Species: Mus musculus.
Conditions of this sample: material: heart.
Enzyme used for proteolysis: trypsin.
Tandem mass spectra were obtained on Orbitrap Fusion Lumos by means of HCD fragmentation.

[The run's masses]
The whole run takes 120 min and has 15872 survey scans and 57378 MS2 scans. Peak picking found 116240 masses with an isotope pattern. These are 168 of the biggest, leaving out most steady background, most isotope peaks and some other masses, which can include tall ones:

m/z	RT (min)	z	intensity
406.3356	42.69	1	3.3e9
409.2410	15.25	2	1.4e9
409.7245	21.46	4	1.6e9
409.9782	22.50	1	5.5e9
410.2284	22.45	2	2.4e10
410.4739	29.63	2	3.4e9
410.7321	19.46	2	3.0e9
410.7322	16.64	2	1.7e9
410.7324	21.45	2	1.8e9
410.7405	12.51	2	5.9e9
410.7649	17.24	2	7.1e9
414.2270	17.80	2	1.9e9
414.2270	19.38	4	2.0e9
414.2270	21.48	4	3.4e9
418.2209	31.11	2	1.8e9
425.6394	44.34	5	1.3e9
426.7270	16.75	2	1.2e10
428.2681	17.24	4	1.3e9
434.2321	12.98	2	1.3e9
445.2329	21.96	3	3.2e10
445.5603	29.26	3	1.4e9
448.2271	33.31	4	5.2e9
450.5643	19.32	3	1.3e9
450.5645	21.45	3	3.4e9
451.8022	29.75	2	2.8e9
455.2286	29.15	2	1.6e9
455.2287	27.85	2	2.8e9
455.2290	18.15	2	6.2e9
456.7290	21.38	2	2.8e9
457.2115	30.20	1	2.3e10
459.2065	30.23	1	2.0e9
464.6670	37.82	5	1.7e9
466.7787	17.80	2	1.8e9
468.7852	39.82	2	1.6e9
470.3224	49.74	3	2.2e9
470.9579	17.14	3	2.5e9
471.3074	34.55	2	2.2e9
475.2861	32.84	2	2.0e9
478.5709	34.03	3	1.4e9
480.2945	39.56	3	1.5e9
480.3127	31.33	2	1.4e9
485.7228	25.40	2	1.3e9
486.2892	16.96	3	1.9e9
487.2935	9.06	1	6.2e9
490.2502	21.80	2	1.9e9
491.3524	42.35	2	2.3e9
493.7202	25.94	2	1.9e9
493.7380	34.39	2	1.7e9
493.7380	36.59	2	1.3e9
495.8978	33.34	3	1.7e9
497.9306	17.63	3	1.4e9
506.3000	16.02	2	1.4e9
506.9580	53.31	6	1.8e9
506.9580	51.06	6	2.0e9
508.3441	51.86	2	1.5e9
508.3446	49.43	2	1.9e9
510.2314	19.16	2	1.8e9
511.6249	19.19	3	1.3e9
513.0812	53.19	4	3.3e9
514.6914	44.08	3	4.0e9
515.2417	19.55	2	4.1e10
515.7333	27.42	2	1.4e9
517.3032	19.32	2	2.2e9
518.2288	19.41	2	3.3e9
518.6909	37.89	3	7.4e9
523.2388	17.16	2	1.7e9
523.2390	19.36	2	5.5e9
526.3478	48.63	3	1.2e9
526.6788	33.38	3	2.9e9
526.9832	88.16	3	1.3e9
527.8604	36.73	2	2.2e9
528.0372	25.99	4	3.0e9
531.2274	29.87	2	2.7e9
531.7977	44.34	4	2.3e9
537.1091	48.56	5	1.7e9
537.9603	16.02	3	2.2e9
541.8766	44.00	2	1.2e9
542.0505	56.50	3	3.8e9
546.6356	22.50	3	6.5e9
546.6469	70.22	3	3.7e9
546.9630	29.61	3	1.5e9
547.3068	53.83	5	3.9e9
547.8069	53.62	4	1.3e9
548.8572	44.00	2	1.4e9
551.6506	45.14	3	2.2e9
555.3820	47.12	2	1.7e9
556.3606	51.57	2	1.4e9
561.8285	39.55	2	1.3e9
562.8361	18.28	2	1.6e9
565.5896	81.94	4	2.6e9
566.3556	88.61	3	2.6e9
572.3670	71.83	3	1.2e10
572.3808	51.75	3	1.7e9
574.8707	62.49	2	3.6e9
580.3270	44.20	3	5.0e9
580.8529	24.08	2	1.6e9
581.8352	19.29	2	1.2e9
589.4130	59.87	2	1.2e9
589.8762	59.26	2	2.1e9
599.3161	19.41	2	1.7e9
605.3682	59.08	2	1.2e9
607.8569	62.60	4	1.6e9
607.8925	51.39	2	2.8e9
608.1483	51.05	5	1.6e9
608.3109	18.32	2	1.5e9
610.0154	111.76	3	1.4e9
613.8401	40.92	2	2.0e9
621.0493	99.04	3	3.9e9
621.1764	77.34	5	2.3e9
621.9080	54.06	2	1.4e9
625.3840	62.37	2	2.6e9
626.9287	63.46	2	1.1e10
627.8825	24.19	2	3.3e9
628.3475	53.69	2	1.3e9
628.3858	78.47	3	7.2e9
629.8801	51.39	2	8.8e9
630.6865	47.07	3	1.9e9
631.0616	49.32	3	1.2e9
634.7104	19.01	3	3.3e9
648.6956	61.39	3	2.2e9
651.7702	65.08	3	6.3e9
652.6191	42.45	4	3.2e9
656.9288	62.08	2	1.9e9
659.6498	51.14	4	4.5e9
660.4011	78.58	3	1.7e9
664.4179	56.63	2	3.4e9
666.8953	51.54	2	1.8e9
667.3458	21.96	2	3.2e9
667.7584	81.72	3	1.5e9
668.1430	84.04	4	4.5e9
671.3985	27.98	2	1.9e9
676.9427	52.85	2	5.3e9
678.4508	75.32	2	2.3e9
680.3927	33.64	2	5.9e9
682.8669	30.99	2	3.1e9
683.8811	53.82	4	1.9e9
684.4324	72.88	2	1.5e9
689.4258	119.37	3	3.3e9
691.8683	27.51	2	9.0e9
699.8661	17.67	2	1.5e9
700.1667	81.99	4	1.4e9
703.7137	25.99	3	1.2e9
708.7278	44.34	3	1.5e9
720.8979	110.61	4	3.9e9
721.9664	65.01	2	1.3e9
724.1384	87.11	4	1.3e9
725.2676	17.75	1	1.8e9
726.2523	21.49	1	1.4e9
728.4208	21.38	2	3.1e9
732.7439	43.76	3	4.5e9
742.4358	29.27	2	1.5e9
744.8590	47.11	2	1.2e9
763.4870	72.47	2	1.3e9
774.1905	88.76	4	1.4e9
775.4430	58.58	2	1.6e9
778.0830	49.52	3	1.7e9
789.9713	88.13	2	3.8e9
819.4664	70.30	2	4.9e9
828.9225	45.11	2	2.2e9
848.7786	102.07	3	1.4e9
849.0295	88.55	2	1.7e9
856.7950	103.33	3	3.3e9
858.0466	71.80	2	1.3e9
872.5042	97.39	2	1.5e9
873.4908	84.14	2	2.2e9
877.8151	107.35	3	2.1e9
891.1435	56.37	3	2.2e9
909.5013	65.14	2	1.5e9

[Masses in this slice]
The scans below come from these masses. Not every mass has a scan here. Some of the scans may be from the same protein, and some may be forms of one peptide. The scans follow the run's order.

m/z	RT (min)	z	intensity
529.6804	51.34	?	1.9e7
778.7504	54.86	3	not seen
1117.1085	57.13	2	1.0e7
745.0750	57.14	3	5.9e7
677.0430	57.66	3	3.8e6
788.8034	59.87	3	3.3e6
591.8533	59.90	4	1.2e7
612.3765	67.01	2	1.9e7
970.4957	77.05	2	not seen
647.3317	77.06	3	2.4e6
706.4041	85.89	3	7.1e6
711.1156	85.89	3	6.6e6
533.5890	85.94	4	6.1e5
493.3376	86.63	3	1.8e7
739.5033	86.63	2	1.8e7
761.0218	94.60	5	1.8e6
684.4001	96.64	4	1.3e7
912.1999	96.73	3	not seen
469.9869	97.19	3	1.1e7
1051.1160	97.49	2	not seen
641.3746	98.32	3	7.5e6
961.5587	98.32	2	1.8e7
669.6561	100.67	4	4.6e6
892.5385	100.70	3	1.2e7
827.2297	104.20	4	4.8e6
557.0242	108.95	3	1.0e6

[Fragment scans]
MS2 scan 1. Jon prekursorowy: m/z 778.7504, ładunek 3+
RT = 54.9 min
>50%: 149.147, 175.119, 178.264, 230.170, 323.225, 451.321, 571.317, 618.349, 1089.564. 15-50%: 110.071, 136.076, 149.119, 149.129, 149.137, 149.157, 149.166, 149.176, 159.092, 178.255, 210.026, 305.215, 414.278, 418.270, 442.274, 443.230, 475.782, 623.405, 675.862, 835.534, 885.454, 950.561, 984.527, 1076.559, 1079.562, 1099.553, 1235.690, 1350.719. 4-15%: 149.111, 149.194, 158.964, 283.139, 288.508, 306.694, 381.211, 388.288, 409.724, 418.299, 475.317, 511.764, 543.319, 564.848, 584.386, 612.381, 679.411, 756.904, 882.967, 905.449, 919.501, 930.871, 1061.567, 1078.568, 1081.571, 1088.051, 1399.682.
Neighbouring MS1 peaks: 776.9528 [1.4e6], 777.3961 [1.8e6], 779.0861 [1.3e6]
Peptide matches: {"[+304.2071]-HEWQVN[+0.9840]GLDDIK[+304.2071]DR": "90%"}
From: Cofilin-2 (Cfl2, P45591)
Assigned peaks: 110.071 (imm. H); 159.092 (imm. W); 175.119 (y1); 305.215 (cleaved tag); 414.278 (a1); 418.270 (y4++); 442.274 (b1); 443.230 (b4++); 475.782 (y5++); 543.319 (a2); 571.317 (b2); 618.349 (y8++); 675.862 (y9++); 835.534 (y4); 885.454 (b4); 950.561 (y5); 984.527 (b5); 1099.553 (b6); 1235.690 (y8); 1350.719 (y9)

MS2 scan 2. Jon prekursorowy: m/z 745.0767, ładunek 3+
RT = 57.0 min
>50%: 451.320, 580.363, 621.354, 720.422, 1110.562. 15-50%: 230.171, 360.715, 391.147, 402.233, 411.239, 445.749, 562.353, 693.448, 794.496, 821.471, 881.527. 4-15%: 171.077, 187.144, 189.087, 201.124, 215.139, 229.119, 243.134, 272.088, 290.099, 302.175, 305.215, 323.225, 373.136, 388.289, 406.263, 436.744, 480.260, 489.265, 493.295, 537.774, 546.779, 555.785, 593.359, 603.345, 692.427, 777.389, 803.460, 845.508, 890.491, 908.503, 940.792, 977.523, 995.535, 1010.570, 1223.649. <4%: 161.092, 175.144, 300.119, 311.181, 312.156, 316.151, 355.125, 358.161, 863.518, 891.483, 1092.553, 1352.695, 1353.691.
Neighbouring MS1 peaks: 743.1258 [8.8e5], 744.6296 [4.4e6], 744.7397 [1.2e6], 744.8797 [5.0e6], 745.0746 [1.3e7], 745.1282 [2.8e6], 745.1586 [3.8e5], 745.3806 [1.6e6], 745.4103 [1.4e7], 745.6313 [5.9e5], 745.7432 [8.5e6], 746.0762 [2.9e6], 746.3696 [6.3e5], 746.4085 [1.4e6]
Peptide matches: {"[+304.2071]-TSQVTSSDLESTLEK[+304.2071]": "99%"}
From: Leucine-rich PPR motif-containing protein, mitochondrial (Lrpprc, Q6PB66)
Assigned peaks: 161.092 (int(TS-CO)); 171.077 (int(TS-H2O)); 187.144 (int(TL-CO)); 189.087 (int(TS)); 201.124 (int(VT)); 215.139 (int(TL)); 229.119 (int(DL)); 243.134 (int(LE)); 272.088 (int(SSD-H2O)); 290.099 (int(SSD)); 305.215 (cleaved tag); 316.151 (int(SDL)); 358.161 (int(DLE)); 391.147 (int(TSSD)); 406.263 (b1); 451.320 (y1); 493.295 (b2); 562.353 (y2-H2O); 580.363 (y2); 593.359 (a3); 603.345 (b3-H2O); 621.354 (b3); 692.427 (a4); 693.448 (y3); 720.422 (b4); 794.496 (y4); 803.460 (b5-H2O); 821.471 (b5); 863.518 (y5-H2O); 881.527 (y5); 890.491 (b6-H2O); 891.483 (b6-NH3); 908.503 (b6); 977.523 (b7-H2O); 995.535 (b7); 1010.570 (y6); 1092.553 (b8-H2O); 1110.562 (b8); 1223.649 (b9); 1352.695 (b10); 1353.691 (b10 M+1)

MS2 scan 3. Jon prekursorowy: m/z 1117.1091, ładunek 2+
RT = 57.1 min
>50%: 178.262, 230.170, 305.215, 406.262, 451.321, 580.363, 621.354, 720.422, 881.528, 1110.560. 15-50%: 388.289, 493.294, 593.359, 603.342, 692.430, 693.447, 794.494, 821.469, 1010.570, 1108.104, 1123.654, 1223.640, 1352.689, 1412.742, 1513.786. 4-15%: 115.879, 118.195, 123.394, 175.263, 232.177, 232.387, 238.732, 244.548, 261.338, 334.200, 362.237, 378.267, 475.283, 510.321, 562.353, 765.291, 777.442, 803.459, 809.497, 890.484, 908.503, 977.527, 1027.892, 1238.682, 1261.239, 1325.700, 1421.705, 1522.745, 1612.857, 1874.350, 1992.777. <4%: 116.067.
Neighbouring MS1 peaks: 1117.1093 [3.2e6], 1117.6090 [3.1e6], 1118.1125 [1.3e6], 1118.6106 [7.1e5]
The same neutral mass as scan 2, in a different charge state and at about the same time. The peaks in common include scan 2's b9, b10, y1, y2, y3, y4, y5 and y6.
Peptide matches: {"[+304.2071]-TSQVTSSDLESTLEK[+304.2071]": "99%"}
From: Leucine-rich PPR motif-containing protein, mitochondrial (Lrpprc, Q6PB66)
Assigned peaks: 305.215 (cleaved tag); 378.267 (a1); 406.262 (b1); 451.321 (y1); 475.283 (b2-H2O); 493.294 (b2); 562.353 (y2-H2O); 580.363 (y2); 593.359 (a3); 603.342 (b3-H2O); 621.354 (b3); 692.430 (a4); 693.447 (y3); 720.422 (b4); 794.494 (y4); 803.459 (b5-H2O); 821.469 (b5); 881.528 (y5); 890.484 (b6-H2O); 908.503 (b6); 977.527 (b7-H2O); 1010.570 (y6); 1108.104 (parent-H2O++); 1110.560 (b8); 1123.654 (y7); 1223.640 (b9); 1238.682 (y8); 1352.689 (b10); 1412.742 (y10); 1421.705 (b11-H2O); 1513.786 (y11); 1522.745 (b12-H2O); 1612.857 (y12)

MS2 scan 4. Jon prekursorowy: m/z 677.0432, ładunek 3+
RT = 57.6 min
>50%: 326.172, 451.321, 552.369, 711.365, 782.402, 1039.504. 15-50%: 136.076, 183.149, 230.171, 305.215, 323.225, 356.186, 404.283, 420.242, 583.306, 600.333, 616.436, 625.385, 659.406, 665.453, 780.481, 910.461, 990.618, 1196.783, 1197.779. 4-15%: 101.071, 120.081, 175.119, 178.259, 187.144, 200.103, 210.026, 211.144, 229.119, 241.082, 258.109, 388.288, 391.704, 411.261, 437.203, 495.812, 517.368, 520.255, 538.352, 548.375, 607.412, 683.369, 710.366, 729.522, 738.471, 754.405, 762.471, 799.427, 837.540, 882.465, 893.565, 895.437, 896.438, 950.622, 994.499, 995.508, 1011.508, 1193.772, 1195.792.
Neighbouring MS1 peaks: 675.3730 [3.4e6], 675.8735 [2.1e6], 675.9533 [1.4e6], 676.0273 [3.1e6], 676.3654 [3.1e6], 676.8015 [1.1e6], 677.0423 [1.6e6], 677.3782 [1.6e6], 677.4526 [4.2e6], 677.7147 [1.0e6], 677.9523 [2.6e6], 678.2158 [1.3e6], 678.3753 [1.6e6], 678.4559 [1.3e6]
Peptide matches: {"[+304.2071]-DYQAQEPLDLTK[+304.2071]": "99%"}
From: Cordon-bleu protein-like 1 (Cobll1, Q3UMF0)
Assigned peaks: 101.071 (imm. Q); 136.076 (imm. Y); 183.149 (int(PL-CO)); 200.103 (int(QA)); 211.144 (int(PL)); 229.119 (int(LD)); 258.109 (int(QE)); 305.215 (cleaved tag); 326.172 (int(PLD)); 420.242 (b1); 451.321 (y1); 495.812 (y6++); 552.369 (y2); 583.306 (b2); 665.453 (y3); 683.369 (a3); 711.365 (b3); 754.405 (a4); 762.471 (y4-H2O); 780.481 (y4); 782.402 (b4); 882.465 (a5); 893.565 (y5); 910.461 (b5); 990.618 (y6); 1011.508 (a6); 1039.504 (b6)
Another precursor seems to contribute: [+304.2071]-VLVISSK[+304.2071] [z=2] - 517.368 (b2); 538.352 (y2); 616.436 (b3); 625.385 (y3); 729.522 (b4); 738.471 (y4); 837.540 (y5); 950.622 (y6)

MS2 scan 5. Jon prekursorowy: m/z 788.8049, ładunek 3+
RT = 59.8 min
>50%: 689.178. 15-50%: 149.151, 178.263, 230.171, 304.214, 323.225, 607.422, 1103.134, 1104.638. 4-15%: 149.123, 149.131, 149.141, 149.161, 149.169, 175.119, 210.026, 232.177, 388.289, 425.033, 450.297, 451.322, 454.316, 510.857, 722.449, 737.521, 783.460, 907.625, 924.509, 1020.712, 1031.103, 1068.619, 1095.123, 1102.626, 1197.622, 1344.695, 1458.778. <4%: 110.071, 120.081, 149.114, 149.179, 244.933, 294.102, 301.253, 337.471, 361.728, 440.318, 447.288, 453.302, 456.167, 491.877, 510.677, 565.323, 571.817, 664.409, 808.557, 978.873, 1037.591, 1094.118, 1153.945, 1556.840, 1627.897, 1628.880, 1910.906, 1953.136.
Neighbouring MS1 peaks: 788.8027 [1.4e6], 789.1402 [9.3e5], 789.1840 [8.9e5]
Peptide matches: {"[+304.2071]-K[+304.2071]AVLFC[+57.0215]LSDDK[+304.2071]R": "99%"}
From: Cofilin-2 (Cfl2, P45591)
Assigned peaks: 120.081 (imm. F); 175.119 (y1); 304.214 (y2++); 361.728 (y3++); 454.316 (b3++); 510.857 (b4++); 607.422 (y2); 664.409 (b6++); 722.449 (y3); 737.521 (b1); 808.557 (b2); 907.625 (b3); 924.509 (y5); 1020.712 (b4); 1037.591 (y6); 1197.622 (y7); 1344.695 (y8); 1556.840 (y10); 1627.897 (y11)

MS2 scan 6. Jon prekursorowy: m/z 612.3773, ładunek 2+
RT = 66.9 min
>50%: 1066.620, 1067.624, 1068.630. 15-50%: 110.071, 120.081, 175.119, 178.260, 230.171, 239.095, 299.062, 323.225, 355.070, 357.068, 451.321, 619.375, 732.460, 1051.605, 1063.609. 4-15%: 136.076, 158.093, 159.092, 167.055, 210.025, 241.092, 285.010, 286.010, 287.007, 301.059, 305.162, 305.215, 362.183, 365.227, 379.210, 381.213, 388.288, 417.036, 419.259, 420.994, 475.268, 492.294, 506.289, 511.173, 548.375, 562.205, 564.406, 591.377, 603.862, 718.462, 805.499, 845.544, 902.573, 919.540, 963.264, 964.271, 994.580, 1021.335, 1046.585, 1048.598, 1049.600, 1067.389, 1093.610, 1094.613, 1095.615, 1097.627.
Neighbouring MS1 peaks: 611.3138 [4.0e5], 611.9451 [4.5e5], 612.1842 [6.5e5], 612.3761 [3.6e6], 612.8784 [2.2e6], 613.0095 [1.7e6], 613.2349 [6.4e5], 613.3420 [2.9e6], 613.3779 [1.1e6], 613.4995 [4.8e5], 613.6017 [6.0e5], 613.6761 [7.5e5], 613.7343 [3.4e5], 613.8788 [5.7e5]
Peptide matches: {"[+304.2071]-NSLILGFR": "99%"}
From: Leucine-rich PPR motif-containing protein, mitochondrial (Lrpprc, Q6PB66)
Assigned peaks: 120.081 (imm. F); 158.093 (y1-NH3); 175.119 (y1); 305.162 (y2-NH3); 305.215 (cleaved tag); 362.183 (y3-NH3); 379.210 (y3); 419.259 (b1); 475.268 (y4-NH3); 492.294 (y4); 506.289 (b2); 591.377 (a3); 603.862 (parent-NH3++); 619.375 (b3); 718.462 (y6); 732.460 (b4); 805.499 (y7); 845.544 (b5); 902.573 (b6)

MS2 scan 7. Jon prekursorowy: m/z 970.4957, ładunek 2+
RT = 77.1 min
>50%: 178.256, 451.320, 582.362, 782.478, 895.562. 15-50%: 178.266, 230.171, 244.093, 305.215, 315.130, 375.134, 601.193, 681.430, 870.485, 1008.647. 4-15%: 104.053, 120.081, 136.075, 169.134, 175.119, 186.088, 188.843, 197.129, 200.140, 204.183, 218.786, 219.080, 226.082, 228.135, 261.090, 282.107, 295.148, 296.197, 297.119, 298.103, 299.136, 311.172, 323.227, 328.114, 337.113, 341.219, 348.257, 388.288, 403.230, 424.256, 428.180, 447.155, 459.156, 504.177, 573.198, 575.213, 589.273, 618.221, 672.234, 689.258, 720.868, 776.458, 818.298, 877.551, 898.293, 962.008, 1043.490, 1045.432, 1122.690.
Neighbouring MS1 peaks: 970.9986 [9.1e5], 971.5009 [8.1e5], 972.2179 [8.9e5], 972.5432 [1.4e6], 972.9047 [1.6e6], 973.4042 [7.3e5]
Peptide matches: {"AGDMENAENILTVMK[+304.2071]": "99%"}
From: Leucine-rich PPR motif-containing protein, mitochondrial (Lrpprc, Q6PB66)
Assigned peaks: 104.053 (imm. M); 186.088 (int(NA)); 200.140 (int(NI-CO)); 226.082 (b3-H2O); 228.135 (int(NI)); 244.093 (b3); 261.090 (int(ME)); 297.119 (int(ENA-H2O)); 305.215 (cleaved tag); 315.130 (int(ENA)); 341.219 (int(NIL)); 375.134 (b4); 451.320 (y1); 504.177 (b5); 582.362 (y2); 601.193 (b6-NH3); 618.221 (b6); 672.234 (b7-NH3); 681.430 (y3); 689.258 (b7); 782.478 (y4); 818.298 (b8); 877.551 (y5-H2O); 895.562 (y5); 1008.647 (y6); 1045.432 (b10); 1122.690 (y7)

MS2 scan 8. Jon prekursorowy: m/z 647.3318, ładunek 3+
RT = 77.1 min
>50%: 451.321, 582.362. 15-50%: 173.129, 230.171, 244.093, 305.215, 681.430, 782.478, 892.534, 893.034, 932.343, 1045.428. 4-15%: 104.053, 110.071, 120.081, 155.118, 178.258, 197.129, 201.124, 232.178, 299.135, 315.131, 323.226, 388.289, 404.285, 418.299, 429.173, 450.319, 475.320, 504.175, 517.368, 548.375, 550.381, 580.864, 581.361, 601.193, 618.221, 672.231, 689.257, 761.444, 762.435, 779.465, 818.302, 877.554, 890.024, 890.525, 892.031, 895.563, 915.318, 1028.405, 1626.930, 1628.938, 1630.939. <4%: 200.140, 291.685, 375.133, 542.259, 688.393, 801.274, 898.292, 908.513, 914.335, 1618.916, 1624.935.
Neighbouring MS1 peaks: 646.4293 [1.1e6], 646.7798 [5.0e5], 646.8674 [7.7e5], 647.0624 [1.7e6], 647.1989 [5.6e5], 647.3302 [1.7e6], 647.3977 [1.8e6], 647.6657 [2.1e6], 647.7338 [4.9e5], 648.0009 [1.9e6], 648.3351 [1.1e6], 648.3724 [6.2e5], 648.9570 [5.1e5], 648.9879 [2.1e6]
The same neutral mass as scan 7, at another charge and at about the same time. Recurring here: that scan's b7, b8, b10, y1, y2, y3, y4 and y5.
Peptide matches: {"AGDMENAENILTVMK[+304.2071]": "99%"}
From: Leucine-rich PPR motif-containing protein, mitochondrial (Lrpprc, Q6PB66)
Assigned peaks: 104.053 (imm. M); 173.129 (int(TV-CO)); 201.124 (int(TV)); 244.093 (b3); 291.685 (y2++); 305.215 (cleaved tag); 315.131 (int(ENA)); 375.133 (b4); 429.173 (int(NAEN)); 451.321 (y1); 504.175 (b5); 582.362 (y2); 601.193 (b6-NH3); 618.221 (b6); 672.231 (b7-NH3); 681.430 (y3); 689.257 (b7); 782.478 (y4); 801.274 (b8-NH3); 818.302 (b8); 877.554 (y5-H2O); 895.563 (y5); 914.335 (b9-H2O); 915.318 (b9-NH3); 932.343 (b9); 1028.405 (b10-NH3); 1045.428 (b10)

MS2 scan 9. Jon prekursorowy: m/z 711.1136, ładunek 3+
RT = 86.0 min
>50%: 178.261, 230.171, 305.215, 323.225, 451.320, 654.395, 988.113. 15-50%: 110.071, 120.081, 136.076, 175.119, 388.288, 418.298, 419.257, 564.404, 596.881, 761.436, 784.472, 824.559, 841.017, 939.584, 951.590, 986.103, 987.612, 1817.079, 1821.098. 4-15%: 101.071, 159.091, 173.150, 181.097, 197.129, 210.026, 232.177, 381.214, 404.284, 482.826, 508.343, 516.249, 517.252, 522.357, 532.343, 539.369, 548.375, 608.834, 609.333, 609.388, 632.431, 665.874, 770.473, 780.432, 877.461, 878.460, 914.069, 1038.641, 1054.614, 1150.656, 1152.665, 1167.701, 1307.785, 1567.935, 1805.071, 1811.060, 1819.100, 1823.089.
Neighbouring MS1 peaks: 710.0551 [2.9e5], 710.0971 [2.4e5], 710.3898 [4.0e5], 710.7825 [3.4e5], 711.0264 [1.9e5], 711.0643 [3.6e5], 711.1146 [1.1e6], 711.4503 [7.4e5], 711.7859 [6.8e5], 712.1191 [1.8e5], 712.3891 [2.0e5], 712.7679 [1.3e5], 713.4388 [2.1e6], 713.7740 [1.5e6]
Peptide matches: {"[+304.2071]-NLK[+304.2071]LDDLFLK[+304.2071]": "99%"}
From: Leucine-rich PPR motif-containing protein, mitochondrial (Lrpprc, Q6PB66)
Assigned peaks: 120.081 (imm. F); 305.215 (cleaved tag); 419.257 (b1); 451.320 (y1); 482.826 (b3++); 532.343 (b2); 539.369 (b4++); 564.404 (y2); 596.881 (b5++); 654.395 (b6++); 784.472 (b8++); 824.559 (y4); 841.017 (b9++); 939.584 (y5); 1054.614 (y6); 1167.701 (y7); 1307.785 (b6); 1567.935 (b8)

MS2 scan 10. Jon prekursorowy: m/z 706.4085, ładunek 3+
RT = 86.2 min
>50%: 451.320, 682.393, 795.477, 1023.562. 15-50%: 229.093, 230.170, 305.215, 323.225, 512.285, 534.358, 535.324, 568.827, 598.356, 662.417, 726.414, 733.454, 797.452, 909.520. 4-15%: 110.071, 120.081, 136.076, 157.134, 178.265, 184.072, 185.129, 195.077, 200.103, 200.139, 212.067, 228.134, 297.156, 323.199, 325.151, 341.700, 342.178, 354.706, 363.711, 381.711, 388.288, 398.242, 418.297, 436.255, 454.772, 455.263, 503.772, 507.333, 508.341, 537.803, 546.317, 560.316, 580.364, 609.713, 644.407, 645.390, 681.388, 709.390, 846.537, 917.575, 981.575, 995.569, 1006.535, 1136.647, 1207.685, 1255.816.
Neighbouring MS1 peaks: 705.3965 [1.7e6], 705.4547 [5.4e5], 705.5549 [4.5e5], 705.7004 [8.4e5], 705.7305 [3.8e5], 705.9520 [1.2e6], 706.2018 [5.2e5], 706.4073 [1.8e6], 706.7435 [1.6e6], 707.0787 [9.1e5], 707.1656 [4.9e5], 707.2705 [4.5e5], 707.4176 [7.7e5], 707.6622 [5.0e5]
Peptide matches: {"[+304.2071]-MVFINNIALAQM[+15.9949]K[+304.2071]": "99%"}
From: Leucine-rich PPR motif-containing protein, mitochondrial (Lrpprc, Q6PB66)
Assigned peaks: 120.081 (imm. F); 157.134 (int(IA-CO)); 185.129 (int(IA)); 200.103 (int(AQ)); 200.139 (int(IN-CO)); 228.134 (int(IN)); 229.093 (int(NN)); 305.215 (cleaved tag); 342.178 (int(INN)); 363.711 (y3++); 436.255 (b1); 451.320 (y1); 455.263 (int(INNI)); 507.333 (a2); 534.358 (y2-CH4SO); 535.324 (b2); 598.356 (y2); 662.417 (y3-CH4SO); 682.393 (b3); 709.390 (y3-NH3); 726.414 (y3); 733.454 (y4-CH4SO); 795.477 (b4); 797.452 (y4); 846.537 (y5-CH4SO); 909.520 (b5); 917.575 (y6-CH4SO); 981.575 (y6); 995.569 (a6); 1006.535 (b6-NH3); 1023.562 (b6); 1136.647 (b7); 1207.685 (b8)

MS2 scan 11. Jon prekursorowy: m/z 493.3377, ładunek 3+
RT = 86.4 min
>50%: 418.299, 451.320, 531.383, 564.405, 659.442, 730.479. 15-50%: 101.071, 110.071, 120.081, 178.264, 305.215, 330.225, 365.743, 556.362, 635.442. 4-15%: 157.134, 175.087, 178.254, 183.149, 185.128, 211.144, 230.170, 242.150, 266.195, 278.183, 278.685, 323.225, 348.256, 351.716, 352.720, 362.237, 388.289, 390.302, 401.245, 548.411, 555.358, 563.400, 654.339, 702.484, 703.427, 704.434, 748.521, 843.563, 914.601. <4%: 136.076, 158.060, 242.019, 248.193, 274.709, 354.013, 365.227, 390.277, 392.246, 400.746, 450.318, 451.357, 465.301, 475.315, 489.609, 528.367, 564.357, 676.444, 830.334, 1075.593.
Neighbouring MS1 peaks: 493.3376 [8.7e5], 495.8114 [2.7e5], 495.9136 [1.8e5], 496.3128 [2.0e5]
Peptide matches: {"[+304.2071]-LIQALALK[+304.2071]": "99%"}
From: Leucine-rich PPR motif-containing protein, mitochondrial (Lrpprc, Q6PB66)
Assigned peaks: 101.071 (imm. Q); 157.134 (int(AL-CO)); 185.128 (int(AL)); 242.150 (int(IQ)); 305.215 (cleaved tag); 390.302 (a1); 418.299 (b1); 451.320 (y1); 531.383 (b2); 564.405 (y2); 635.442 (y3); 659.442 (b3); 702.484 (a4); 730.479 (b4); 748.521 (y4); 843.563 (b5); 914.601 (b6)

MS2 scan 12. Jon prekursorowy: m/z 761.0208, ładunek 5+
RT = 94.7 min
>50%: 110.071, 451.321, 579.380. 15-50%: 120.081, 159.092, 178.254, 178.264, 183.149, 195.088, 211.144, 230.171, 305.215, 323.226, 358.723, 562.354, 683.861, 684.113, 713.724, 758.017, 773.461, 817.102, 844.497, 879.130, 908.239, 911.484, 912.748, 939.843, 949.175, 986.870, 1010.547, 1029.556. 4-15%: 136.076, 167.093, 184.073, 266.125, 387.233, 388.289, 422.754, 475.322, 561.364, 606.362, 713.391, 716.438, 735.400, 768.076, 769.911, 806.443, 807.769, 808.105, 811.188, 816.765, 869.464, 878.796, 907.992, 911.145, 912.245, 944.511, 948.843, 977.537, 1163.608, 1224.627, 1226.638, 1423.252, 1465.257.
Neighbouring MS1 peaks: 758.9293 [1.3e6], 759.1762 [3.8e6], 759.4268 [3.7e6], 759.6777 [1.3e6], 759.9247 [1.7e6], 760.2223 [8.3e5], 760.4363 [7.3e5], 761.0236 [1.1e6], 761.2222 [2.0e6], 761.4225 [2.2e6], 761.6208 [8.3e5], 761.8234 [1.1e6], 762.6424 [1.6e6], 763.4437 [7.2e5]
Peptide matches: {"[+304.2071]-AVMEALREEGFPIRPHYFWPLLAGHQK[+304.2071]": "99%"}
From: Leucine-rich PPR motif-containing protein, mitochondrial (Lrpprc, Q6PB66)
Assigned peaks: 110.071 (imm. H); 120.081 (imm. F); 136.076 (imm. Y); 159.092 (imm. W); 167.093 (int(GH-CO)); 183.149 (int(PI-CO)); 195.088 (int(GH)); 211.144 (int(PI)); 266.125 (int(HQ)); 305.215 (cleaved tag); 358.723 (y3++); 387.233 (y4++); 422.754 (y5++); 451.321 (y1); 475.322 (b2); 562.354 (y2-NH3); 579.380 (y2); 606.362 (b3); 713.391 (b16+++); 713.724 (b16+++ M+1); 716.438 (y3); 735.400 (b4); 773.461 (y4); 806.443 (b5); 816.765 (b18+++); 844.497 (y5); 878.796 (b19+++); 879.130 (b19+++ M+1); 911.145 (b20+++); 948.843 (b21+++); 949.175 (b21+++ M+1)

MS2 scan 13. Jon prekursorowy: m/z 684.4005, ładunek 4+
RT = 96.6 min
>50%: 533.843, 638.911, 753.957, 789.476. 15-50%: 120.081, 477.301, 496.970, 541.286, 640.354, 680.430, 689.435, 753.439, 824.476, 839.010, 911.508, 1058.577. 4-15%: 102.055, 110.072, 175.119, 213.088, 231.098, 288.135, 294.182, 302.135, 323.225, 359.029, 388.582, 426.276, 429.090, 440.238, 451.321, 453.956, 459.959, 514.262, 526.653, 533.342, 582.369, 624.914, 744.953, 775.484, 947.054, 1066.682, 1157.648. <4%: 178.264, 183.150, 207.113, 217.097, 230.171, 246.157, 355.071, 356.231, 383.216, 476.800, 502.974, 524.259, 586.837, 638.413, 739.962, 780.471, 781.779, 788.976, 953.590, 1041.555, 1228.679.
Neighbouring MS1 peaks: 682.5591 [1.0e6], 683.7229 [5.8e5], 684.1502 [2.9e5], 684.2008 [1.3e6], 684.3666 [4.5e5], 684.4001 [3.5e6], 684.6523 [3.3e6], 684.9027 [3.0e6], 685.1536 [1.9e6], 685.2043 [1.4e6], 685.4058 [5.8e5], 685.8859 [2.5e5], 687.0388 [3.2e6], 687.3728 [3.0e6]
Peptide matches: {"[+304.2071]-TK[+304.2071]DLPITEAVFSALVTGHAR": "99%"}
From: Leucine-rich PPR motif-containing protein, mitochondrial (Lrpprc, Q6PB66)
Assigned peaks: 102.055 (imm. E); 110.072 (imm. H); 120.081 (imm. F); 175.119 (y1); 213.088 (int(TE-H2O)); 231.098 (int(TE)); 246.157 (y2); 302.135 (int(TEA)); 383.216 (y3); 440.238 (y4); 477.301 (b3++); 524.259 (y5-NH3); 533.843 (b4++); 541.286 (y5); 582.369 (b5++); 638.911 (b6++); 640.354 (y6); 680.430 (b7-H2O++); 689.435 (b7++); 744.953 (b8-H2O++); 753.439 (y7); 753.957 (b8++); 780.471 (b9-H2O++); 789.476 (b9++); 824.476 (y8); 839.010 (b10++); 911.508 (y9); 947.054 (b12-H2O++); 953.590 (b3); 1041.555 (y10-NH3); 1058.577 (y10); 1066.682 (b4); 1157.648 (y11); 1228.679 (y12)

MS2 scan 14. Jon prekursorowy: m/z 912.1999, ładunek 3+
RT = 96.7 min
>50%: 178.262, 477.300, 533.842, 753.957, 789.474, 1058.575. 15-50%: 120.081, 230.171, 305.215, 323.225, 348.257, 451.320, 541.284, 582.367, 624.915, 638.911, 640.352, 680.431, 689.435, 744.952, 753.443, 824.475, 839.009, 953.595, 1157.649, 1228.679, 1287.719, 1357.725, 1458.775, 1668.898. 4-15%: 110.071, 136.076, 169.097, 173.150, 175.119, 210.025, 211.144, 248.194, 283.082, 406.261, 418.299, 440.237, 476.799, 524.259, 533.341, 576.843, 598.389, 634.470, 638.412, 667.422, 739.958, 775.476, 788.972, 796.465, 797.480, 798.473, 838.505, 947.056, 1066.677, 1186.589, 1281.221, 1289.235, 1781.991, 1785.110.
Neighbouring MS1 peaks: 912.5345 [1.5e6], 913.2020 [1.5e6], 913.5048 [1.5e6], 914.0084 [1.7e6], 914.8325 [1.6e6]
The same neutral mass as scan 13, at another charge and at about the same time. Shared peaks include that scan's y4, y5, y6, y7, y8, y10, y11 and y12.
Peptide matches: {"[+304.2071]-TK[+304.2071]DLPITEAVFSALVTGHAR": "99%"}
From: Leucine-rich PPR motif-containing protein, mitochondrial (Lrpprc, Q6PB66)
Assigned peaks: 110.071 (imm. H); 120.081 (imm. F); 175.119 (y1); 211.144 (int(LP)); 305.215 (cleaved tag); 406.261 (b1); 440.237 (y4); 477.300 (b3++); 524.259 (y5-NH3); 533.842 (b4++); 541.284 (y5); 582.367 (b5++); 638.911 (b6++); 640.352 (y6); 680.431 (b7-H2O++); 689.435 (b7++); 744.952 (b8-H2O++); 753.443 (y7); 753.957 (b8++); 789.474 (b9++); 824.475 (y8); 839.009 (b10++); 947.056 (b12-H2O++); 953.595 (b3); 1058.575 (y10); 1066.677 (b4); 1157.649 (y11); 1228.679 (y12); 1357.725 (y13); 1458.775 (y14); 1668.898 (y16); 1781.991 (y17)

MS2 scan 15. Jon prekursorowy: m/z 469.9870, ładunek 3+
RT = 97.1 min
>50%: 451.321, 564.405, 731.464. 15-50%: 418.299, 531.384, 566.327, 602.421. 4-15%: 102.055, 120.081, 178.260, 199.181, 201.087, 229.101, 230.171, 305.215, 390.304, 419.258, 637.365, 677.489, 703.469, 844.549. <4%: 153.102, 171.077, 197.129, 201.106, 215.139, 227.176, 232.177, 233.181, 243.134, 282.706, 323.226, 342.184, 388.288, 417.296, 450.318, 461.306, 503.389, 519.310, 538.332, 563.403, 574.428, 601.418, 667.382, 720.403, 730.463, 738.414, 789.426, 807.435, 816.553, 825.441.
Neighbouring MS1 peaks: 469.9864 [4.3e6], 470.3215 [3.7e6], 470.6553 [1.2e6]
Peptide matches: {"[+304.2071]-LLAEILK[+304.2071]": "95%"}
From: Leucine-rich PPR motif-containing protein, mitochondrial (Lrpprc, Q6PB66) (or a close relative)
Assigned peaks: 102.055 (imm. E); 199.181 (int(IL-CO)); 201.087 (int(AE)); 215.139 (int(EI-CO)); 227.176 (int(IL)); 243.134 (int(EI)); 282.706 (y2++); 305.215 (cleaved tag); 390.304 (a1); 418.299 (b1); 451.321 (y1); 503.389 (a2); 531.384 (b2); 564.405 (y2); 574.428 (a3); 602.421 (b3); 677.489 (y3); 703.469 (a4); 731.464 (b4); 816.553 (a5); 844.549 (b5)

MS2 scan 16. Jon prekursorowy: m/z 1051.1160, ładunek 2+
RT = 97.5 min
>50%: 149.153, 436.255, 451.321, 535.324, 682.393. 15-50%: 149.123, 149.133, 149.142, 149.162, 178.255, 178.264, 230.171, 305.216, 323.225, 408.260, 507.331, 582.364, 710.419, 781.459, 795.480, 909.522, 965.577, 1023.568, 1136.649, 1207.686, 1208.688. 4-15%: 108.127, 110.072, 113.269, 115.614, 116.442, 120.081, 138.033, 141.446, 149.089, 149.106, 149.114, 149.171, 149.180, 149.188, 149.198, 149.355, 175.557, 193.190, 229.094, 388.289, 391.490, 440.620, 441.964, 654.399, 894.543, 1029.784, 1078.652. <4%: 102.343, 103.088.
Relative to scan 10, this peptide measures about 15.99 Da lighter. Recurring here: scan 10's b2, b3, b4, b5, b6, b7, b8 and y1. Shifted by that mass: that scan's y2 to 582.364, y3 to 710.419, y4 to 781.459, y6 to 965.577.
Peptide matches: {"[+304.2071]-MVFINNIALAQMK[+304.2071]": "99%"}
From: Leucine-rich PPR motif-containing protein, mitochondrial (Lrpprc, Q6PB66)
Assigned peaks: 120.081 (imm. F); 229.094 (int(NN)); 305.216 (cleaved tag); 408.260 (a1); 436.255 (b1); 451.321 (y1); 507.331 (a2); 535.324 (b2); 582.364 (y2); 654.399 (a3); 682.393 (b3); 710.419 (y3); 781.459 (y4); 795.480 (b4); 894.543 (y5); 909.522 (b5); 965.577 (y6); 1023.568 (b6); 1078.652 (y7); 1136.649 (b7); 1207.686 (b8); 1208.688 (b8 M+1)

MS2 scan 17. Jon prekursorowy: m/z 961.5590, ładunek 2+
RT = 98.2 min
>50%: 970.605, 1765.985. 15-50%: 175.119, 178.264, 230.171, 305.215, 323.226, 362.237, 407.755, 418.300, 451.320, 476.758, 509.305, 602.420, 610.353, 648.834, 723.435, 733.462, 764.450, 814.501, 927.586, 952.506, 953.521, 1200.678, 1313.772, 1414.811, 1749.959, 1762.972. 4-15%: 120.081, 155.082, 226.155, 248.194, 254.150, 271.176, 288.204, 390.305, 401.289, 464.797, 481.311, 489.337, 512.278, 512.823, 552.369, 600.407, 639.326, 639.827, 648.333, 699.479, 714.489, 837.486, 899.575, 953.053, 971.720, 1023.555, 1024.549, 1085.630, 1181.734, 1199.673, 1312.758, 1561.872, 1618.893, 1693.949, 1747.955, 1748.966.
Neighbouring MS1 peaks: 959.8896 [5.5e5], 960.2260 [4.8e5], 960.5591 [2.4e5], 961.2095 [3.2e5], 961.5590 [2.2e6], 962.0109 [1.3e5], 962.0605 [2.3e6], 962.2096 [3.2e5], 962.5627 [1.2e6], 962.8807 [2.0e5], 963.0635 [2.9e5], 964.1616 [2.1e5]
Peptide matches: {"[+304.2071]-GFTLNDAANSLLIIR": "99%"}
From: Leucine-rich PPR motif-containing protein, mitochondrial (Lrpprc, Q6PB66)
Assigned peaks: 120.081 (imm. F); 175.119 (y1); 271.176 (y2-NH3); 288.204 (y2); 305.215 (cleaved tag); 362.237 (b1); 401.289 (y3); 481.311 (a2); 509.305 (b2); 610.353 (b3); 714.489 (y6); 723.435 (b4); 837.486 (b5); 899.575 (y8); 952.506 (b6); 953.053 (parent-NH3++); 970.605 (y9); 1023.555 (b7); 1085.630 (y10); 1199.673 (y11); 1312.758 (y12)

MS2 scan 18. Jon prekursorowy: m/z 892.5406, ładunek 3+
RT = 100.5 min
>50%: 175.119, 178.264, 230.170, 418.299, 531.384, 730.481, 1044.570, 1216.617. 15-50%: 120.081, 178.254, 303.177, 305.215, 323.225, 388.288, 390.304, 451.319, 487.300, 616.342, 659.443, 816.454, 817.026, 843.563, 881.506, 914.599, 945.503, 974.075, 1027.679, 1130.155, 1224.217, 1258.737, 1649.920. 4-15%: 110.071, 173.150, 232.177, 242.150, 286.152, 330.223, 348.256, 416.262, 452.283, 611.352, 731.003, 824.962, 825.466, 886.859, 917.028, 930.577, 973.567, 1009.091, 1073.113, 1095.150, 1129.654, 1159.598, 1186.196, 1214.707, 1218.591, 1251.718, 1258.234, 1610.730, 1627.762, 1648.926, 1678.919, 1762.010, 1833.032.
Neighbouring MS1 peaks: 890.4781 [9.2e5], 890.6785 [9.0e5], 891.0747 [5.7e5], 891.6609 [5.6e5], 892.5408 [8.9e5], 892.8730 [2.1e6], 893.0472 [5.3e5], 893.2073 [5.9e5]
Relative to scan 11, the neutral mass is about 1197.61 Da heavier. Recurring here: scan 11's b1, b2, b3, b4, b5 and b6. Shifted by that mass: scan 11's y1 to 1648.926 (y12 here), y2 to 1762.010 (y13 here), y3 to 1833.032 (y14 here).
Peptide matches: {"[+304.2071]-LIQALALK[+304.2071]GDVESIEAIQR": "99%"}
From: Leucine-rich PPR motif-containing protein, mitochondrial (Lrpprc, Q6PB66)
Assigned peaks: 175.119 (y1); 242.150 (int(IQ)); 286.152 (y2-NH3); 303.177 (y2); 305.215 (cleaved tag); 390.304 (a1); 416.262 (y3); 418.299 (b1); 487.300 (y4); 531.384 (b2); 616.342 (y5); 659.443 (b3); 730.481 (b4); 816.454 (y7); 824.962 (y12++); 825.466 (y12++ M+1); 843.563 (b5); 881.506 (y13++); 886.859 (parent-NH3+++); 914.599 (b6); 917.028 (y14++); 930.577 (b12++); 945.503 (y8); 973.567 (y15++); 974.075 (y15++ M+1); 1009.091 (y16++); 1027.679 (b7); 1044.570 (y9); 1073.113 (y17++); 1095.150 (b15++); 1129.654 (y18++); 1130.155 (y18++ M+1); 1159.598 (y10); 1216.617 (y11); 1648.926 (y12); 1649.920 (y12 M+1); 1762.010 (y13); 1833.032 (y14)

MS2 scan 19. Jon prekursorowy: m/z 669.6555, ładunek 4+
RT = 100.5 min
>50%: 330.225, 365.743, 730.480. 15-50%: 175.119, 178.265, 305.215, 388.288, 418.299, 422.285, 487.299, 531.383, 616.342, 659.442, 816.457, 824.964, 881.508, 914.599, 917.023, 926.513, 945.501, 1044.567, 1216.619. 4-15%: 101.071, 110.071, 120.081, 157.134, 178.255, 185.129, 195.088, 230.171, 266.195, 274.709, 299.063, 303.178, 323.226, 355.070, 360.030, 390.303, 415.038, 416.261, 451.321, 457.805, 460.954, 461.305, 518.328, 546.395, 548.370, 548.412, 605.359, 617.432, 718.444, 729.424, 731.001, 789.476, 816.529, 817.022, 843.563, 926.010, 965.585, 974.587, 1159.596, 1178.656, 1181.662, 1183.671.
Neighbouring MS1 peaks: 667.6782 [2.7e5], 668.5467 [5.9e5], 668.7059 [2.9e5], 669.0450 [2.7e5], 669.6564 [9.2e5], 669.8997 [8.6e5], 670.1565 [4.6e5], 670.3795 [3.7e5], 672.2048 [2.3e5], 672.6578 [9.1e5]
Same neutral mass as scan 18, in a different charge state and at about the same time. Recurring here: that scan's y7, y8, y9, y10, y11, y12++, y13++ and y14++.
Peptide matches: {"[+304.2071]-LIQALALK[+304.2071]GDVESIEAIQR": "99%"}
From: Leucine-rich PPR motif-containing protein, mitochondrial (Lrpprc, Q6PB66)
Assigned peaks: 101.071 (imm. Q); 157.134 (int(AL-CO)); 175.119 (y1); 185.129 (int(AL)); 303.178 (y2); 305.215 (cleaved tag); 390.303 (a1); 416.261 (y3); 418.299 (b1); 487.299 (y4); 531.383 (b2); 546.395 (int(LK[+304.2071])); 605.359 (int(K[+304.2071]GD)); 616.342 (y5); 617.432 (int(ALK[+304.2071])); 659.442 (b3); 718.444 (int(LK[+304.2071]GD)); 729.424 (y6); 730.480 (b4); 816.457 (y7); 816.529 (b10++); 824.964 (y12++); 843.563 (b5); 881.508 (y13++); 914.599 (b6); 917.023 (y14++); 945.501 (y8); 965.585 (b13-NH3++); 1044.567 (y9); 1159.596 (y10); 1216.619 (y11)

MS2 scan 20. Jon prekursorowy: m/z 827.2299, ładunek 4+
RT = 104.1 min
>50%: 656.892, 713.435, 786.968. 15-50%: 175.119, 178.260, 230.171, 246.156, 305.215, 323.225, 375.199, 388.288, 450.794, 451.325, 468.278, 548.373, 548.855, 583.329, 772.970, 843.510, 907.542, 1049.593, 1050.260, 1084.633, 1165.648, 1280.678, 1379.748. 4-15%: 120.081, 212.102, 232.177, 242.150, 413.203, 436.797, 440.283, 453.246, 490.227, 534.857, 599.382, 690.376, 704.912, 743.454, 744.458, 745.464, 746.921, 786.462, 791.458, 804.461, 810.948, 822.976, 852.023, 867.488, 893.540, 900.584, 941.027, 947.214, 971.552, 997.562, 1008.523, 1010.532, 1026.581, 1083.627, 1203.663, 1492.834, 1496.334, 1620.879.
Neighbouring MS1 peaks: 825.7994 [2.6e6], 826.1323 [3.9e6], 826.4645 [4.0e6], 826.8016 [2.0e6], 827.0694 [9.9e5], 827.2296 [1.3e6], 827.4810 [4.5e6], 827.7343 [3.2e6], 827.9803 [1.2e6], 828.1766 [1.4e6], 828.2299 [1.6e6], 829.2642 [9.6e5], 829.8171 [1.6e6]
Peptide matches: {"[+304.2071]-YK[+304.2071]PVTDLFLQLVDSGK[+304.2071]VDEAR": "99%"}
From: Leucine-rich PPR motif-containing protein, mitochondrial (Lrpprc, Q6PB66)
Assigned peaks: 120.081 (imm. F); 175.119 (y1); 242.150 (int(LQ)); 246.156 (y2); 305.215 (cleaved tag); 375.199 (y3); 413.203 (int(PVTD)); 440.283 (a1); 450.794 (b2++); 468.278 (b1); 490.227 (y4); 548.855 (b4++); 583.329 (y8++); 599.382 (b5++); 656.892 (b6++); 690.376 (y10++); 713.435 (b7++); 746.921 (y11++); 786.968 (b8++); 810.948 (y12++); 822.976 (parent-NH3++++); 843.510 (b9++); 867.488 (y13++); 900.584 (b2); 907.542 (b10++); 941.027 (y14++); 997.562 (y15++); 1165.648 (y8); 1203.663 (y19++); 1280.678 (y9); 1379.748 (y10); 1492.834 (y11); 1620.879 (y12)

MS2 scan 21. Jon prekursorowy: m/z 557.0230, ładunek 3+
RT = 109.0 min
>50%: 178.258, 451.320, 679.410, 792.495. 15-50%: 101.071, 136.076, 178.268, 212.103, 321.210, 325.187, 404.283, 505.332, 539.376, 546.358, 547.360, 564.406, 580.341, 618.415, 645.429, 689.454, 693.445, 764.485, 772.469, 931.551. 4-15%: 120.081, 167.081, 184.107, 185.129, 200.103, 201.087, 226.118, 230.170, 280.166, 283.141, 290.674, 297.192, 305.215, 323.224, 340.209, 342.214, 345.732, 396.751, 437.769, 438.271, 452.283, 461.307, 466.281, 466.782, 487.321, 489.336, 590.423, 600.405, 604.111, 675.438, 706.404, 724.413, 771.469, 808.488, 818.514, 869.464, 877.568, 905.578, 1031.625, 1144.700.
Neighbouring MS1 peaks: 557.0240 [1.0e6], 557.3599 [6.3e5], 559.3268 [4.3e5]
Peptide matches: {"[+304.2071]-FQVLLAELK[+304.2071]": "99%"}
From: COMM domain-containing protein 4 (Commd4, Q9CQ02)
Assigned peaks: 101.071 (imm. Q); 120.081 (imm. F); 305.215 (cleaved tag); 451.320 (y1); 452.283 (b1); 487.321 (y6-NH3++); 564.406 (y2); 580.341 (b2); 675.438 (y3-H2O); 679.410 (b3); 693.445 (y3); 764.485 (y4); 792.495 (b4); 877.568 (y5); 905.578 (b5)

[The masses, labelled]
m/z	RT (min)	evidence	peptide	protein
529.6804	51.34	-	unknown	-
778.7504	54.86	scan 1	[+304.2071]-HEWQVN[+0.9840]GLDDIK[+304.2071]DR	Cfl2
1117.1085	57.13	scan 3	[+304.2071]-TSQVTSSDLESTLEK[+304.2071]	Lrpprc
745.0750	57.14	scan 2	[+304.2071]-TSQVTSSDLESTLEK[+304.2071]	Lrpprc
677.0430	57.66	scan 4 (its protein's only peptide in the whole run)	[+304.2071]-DYQAQEPLDLTK[+304.2071]	Cobll1 (rests on one peptide)
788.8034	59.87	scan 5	[+304.2071]-K[+304.2071]AVLFC[+57.0215]LSDDK[+304.2071]R	Cfl2
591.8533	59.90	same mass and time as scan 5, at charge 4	[+304.2071]-K[+304.2071]AVLFC[+57.0215]LSDDK[+304.2071]R	Cfl2
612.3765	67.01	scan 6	[+304.2071]-NSLILGFR	Lrpprc
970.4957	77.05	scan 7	AGDMENAENILTVMK[+304.2071]	Lrpprc
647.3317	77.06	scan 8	AGDMENAENILTVMK[+304.2071]	Lrpprc
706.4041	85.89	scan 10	[+304.2071]-MVFINNIALAQM[+15.9949]K[+304.2071]	Lrpprc
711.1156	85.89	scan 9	[+304.2071]-NLK[+304.2071]LDDLFLK[+304.2071]	Lrpprc
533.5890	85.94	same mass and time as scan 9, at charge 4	[+304.2071]-NLK[+304.2071]LDDLFLK[+304.2071]	Lrpprc
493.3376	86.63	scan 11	[+304.2071]-LIQALALK[+304.2071]	Lrpprc
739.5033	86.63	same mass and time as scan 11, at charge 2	[+304.2071]-LIQALALK[+304.2071]	Lrpprc
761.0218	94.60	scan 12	[+304.2071]-AVMEALREEGFPIRPHYFWPLLAGHQK[+304.2071]	Lrpprc
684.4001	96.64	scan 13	[+304.2071]-TK[+304.2071]DLPITEAVFSALVTGHAR	Lrpprc
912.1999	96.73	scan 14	[+304.2071]-TK[+304.2071]DLPITEAVFSALVTGHAR	Lrpprc
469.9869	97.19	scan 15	[+304.2071]-LLAEILK[+304.2071]	Lrpprc (or a close relative)
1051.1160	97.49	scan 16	[+304.2071]-MVFINNIALAQMK[+304.2071]	Lrpprc
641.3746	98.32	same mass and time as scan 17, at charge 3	[+304.2071]-GFTLNDAANSLLIIR	Lrpprc
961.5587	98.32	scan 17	[+304.2071]-GFTLNDAANSLLIIR	Lrpprc
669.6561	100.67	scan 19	[+304.2071]-LIQALALK[+304.2071]GDVESIEAIQR	Lrpprc
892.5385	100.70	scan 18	[+304.2071]-LIQALALK[+304.2071]GDVESIEAIQR	Lrpprc
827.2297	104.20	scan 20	[+304.2071]-YK[+304.2071]PVTDLFLQLVDSGK[+304.2071]VDEAR	Lrpprc
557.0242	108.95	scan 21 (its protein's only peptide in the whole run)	[+304.2071]-FQVLLAELK[+304.2071]	Commd4 (rests on one peptide)

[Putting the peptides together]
- Scans 1 and 5: 2 peptides of Cofilin-2 (Cfl2, P45591). These scans cover residues 34-45 and 133-146 of its 166 residues.
- Scans 2, 3, 6, 7, 8, 9, 10, 11, 12, 13, 14, 15, 16, 17, 18, 19 and 20: 12 peptides of Leucine-rich PPR motif-containing protein, mitochondrial (Lrpprc, Q6PB66). These scans cover residues 224-258, 424-450, 541-548, 655-669, 994-1000, 1098-1112, 1144-1162, 1175-1187, 1249-1269 and 1346-1355 of its 1392 residues. 1 of the peptides could also come from a close relative.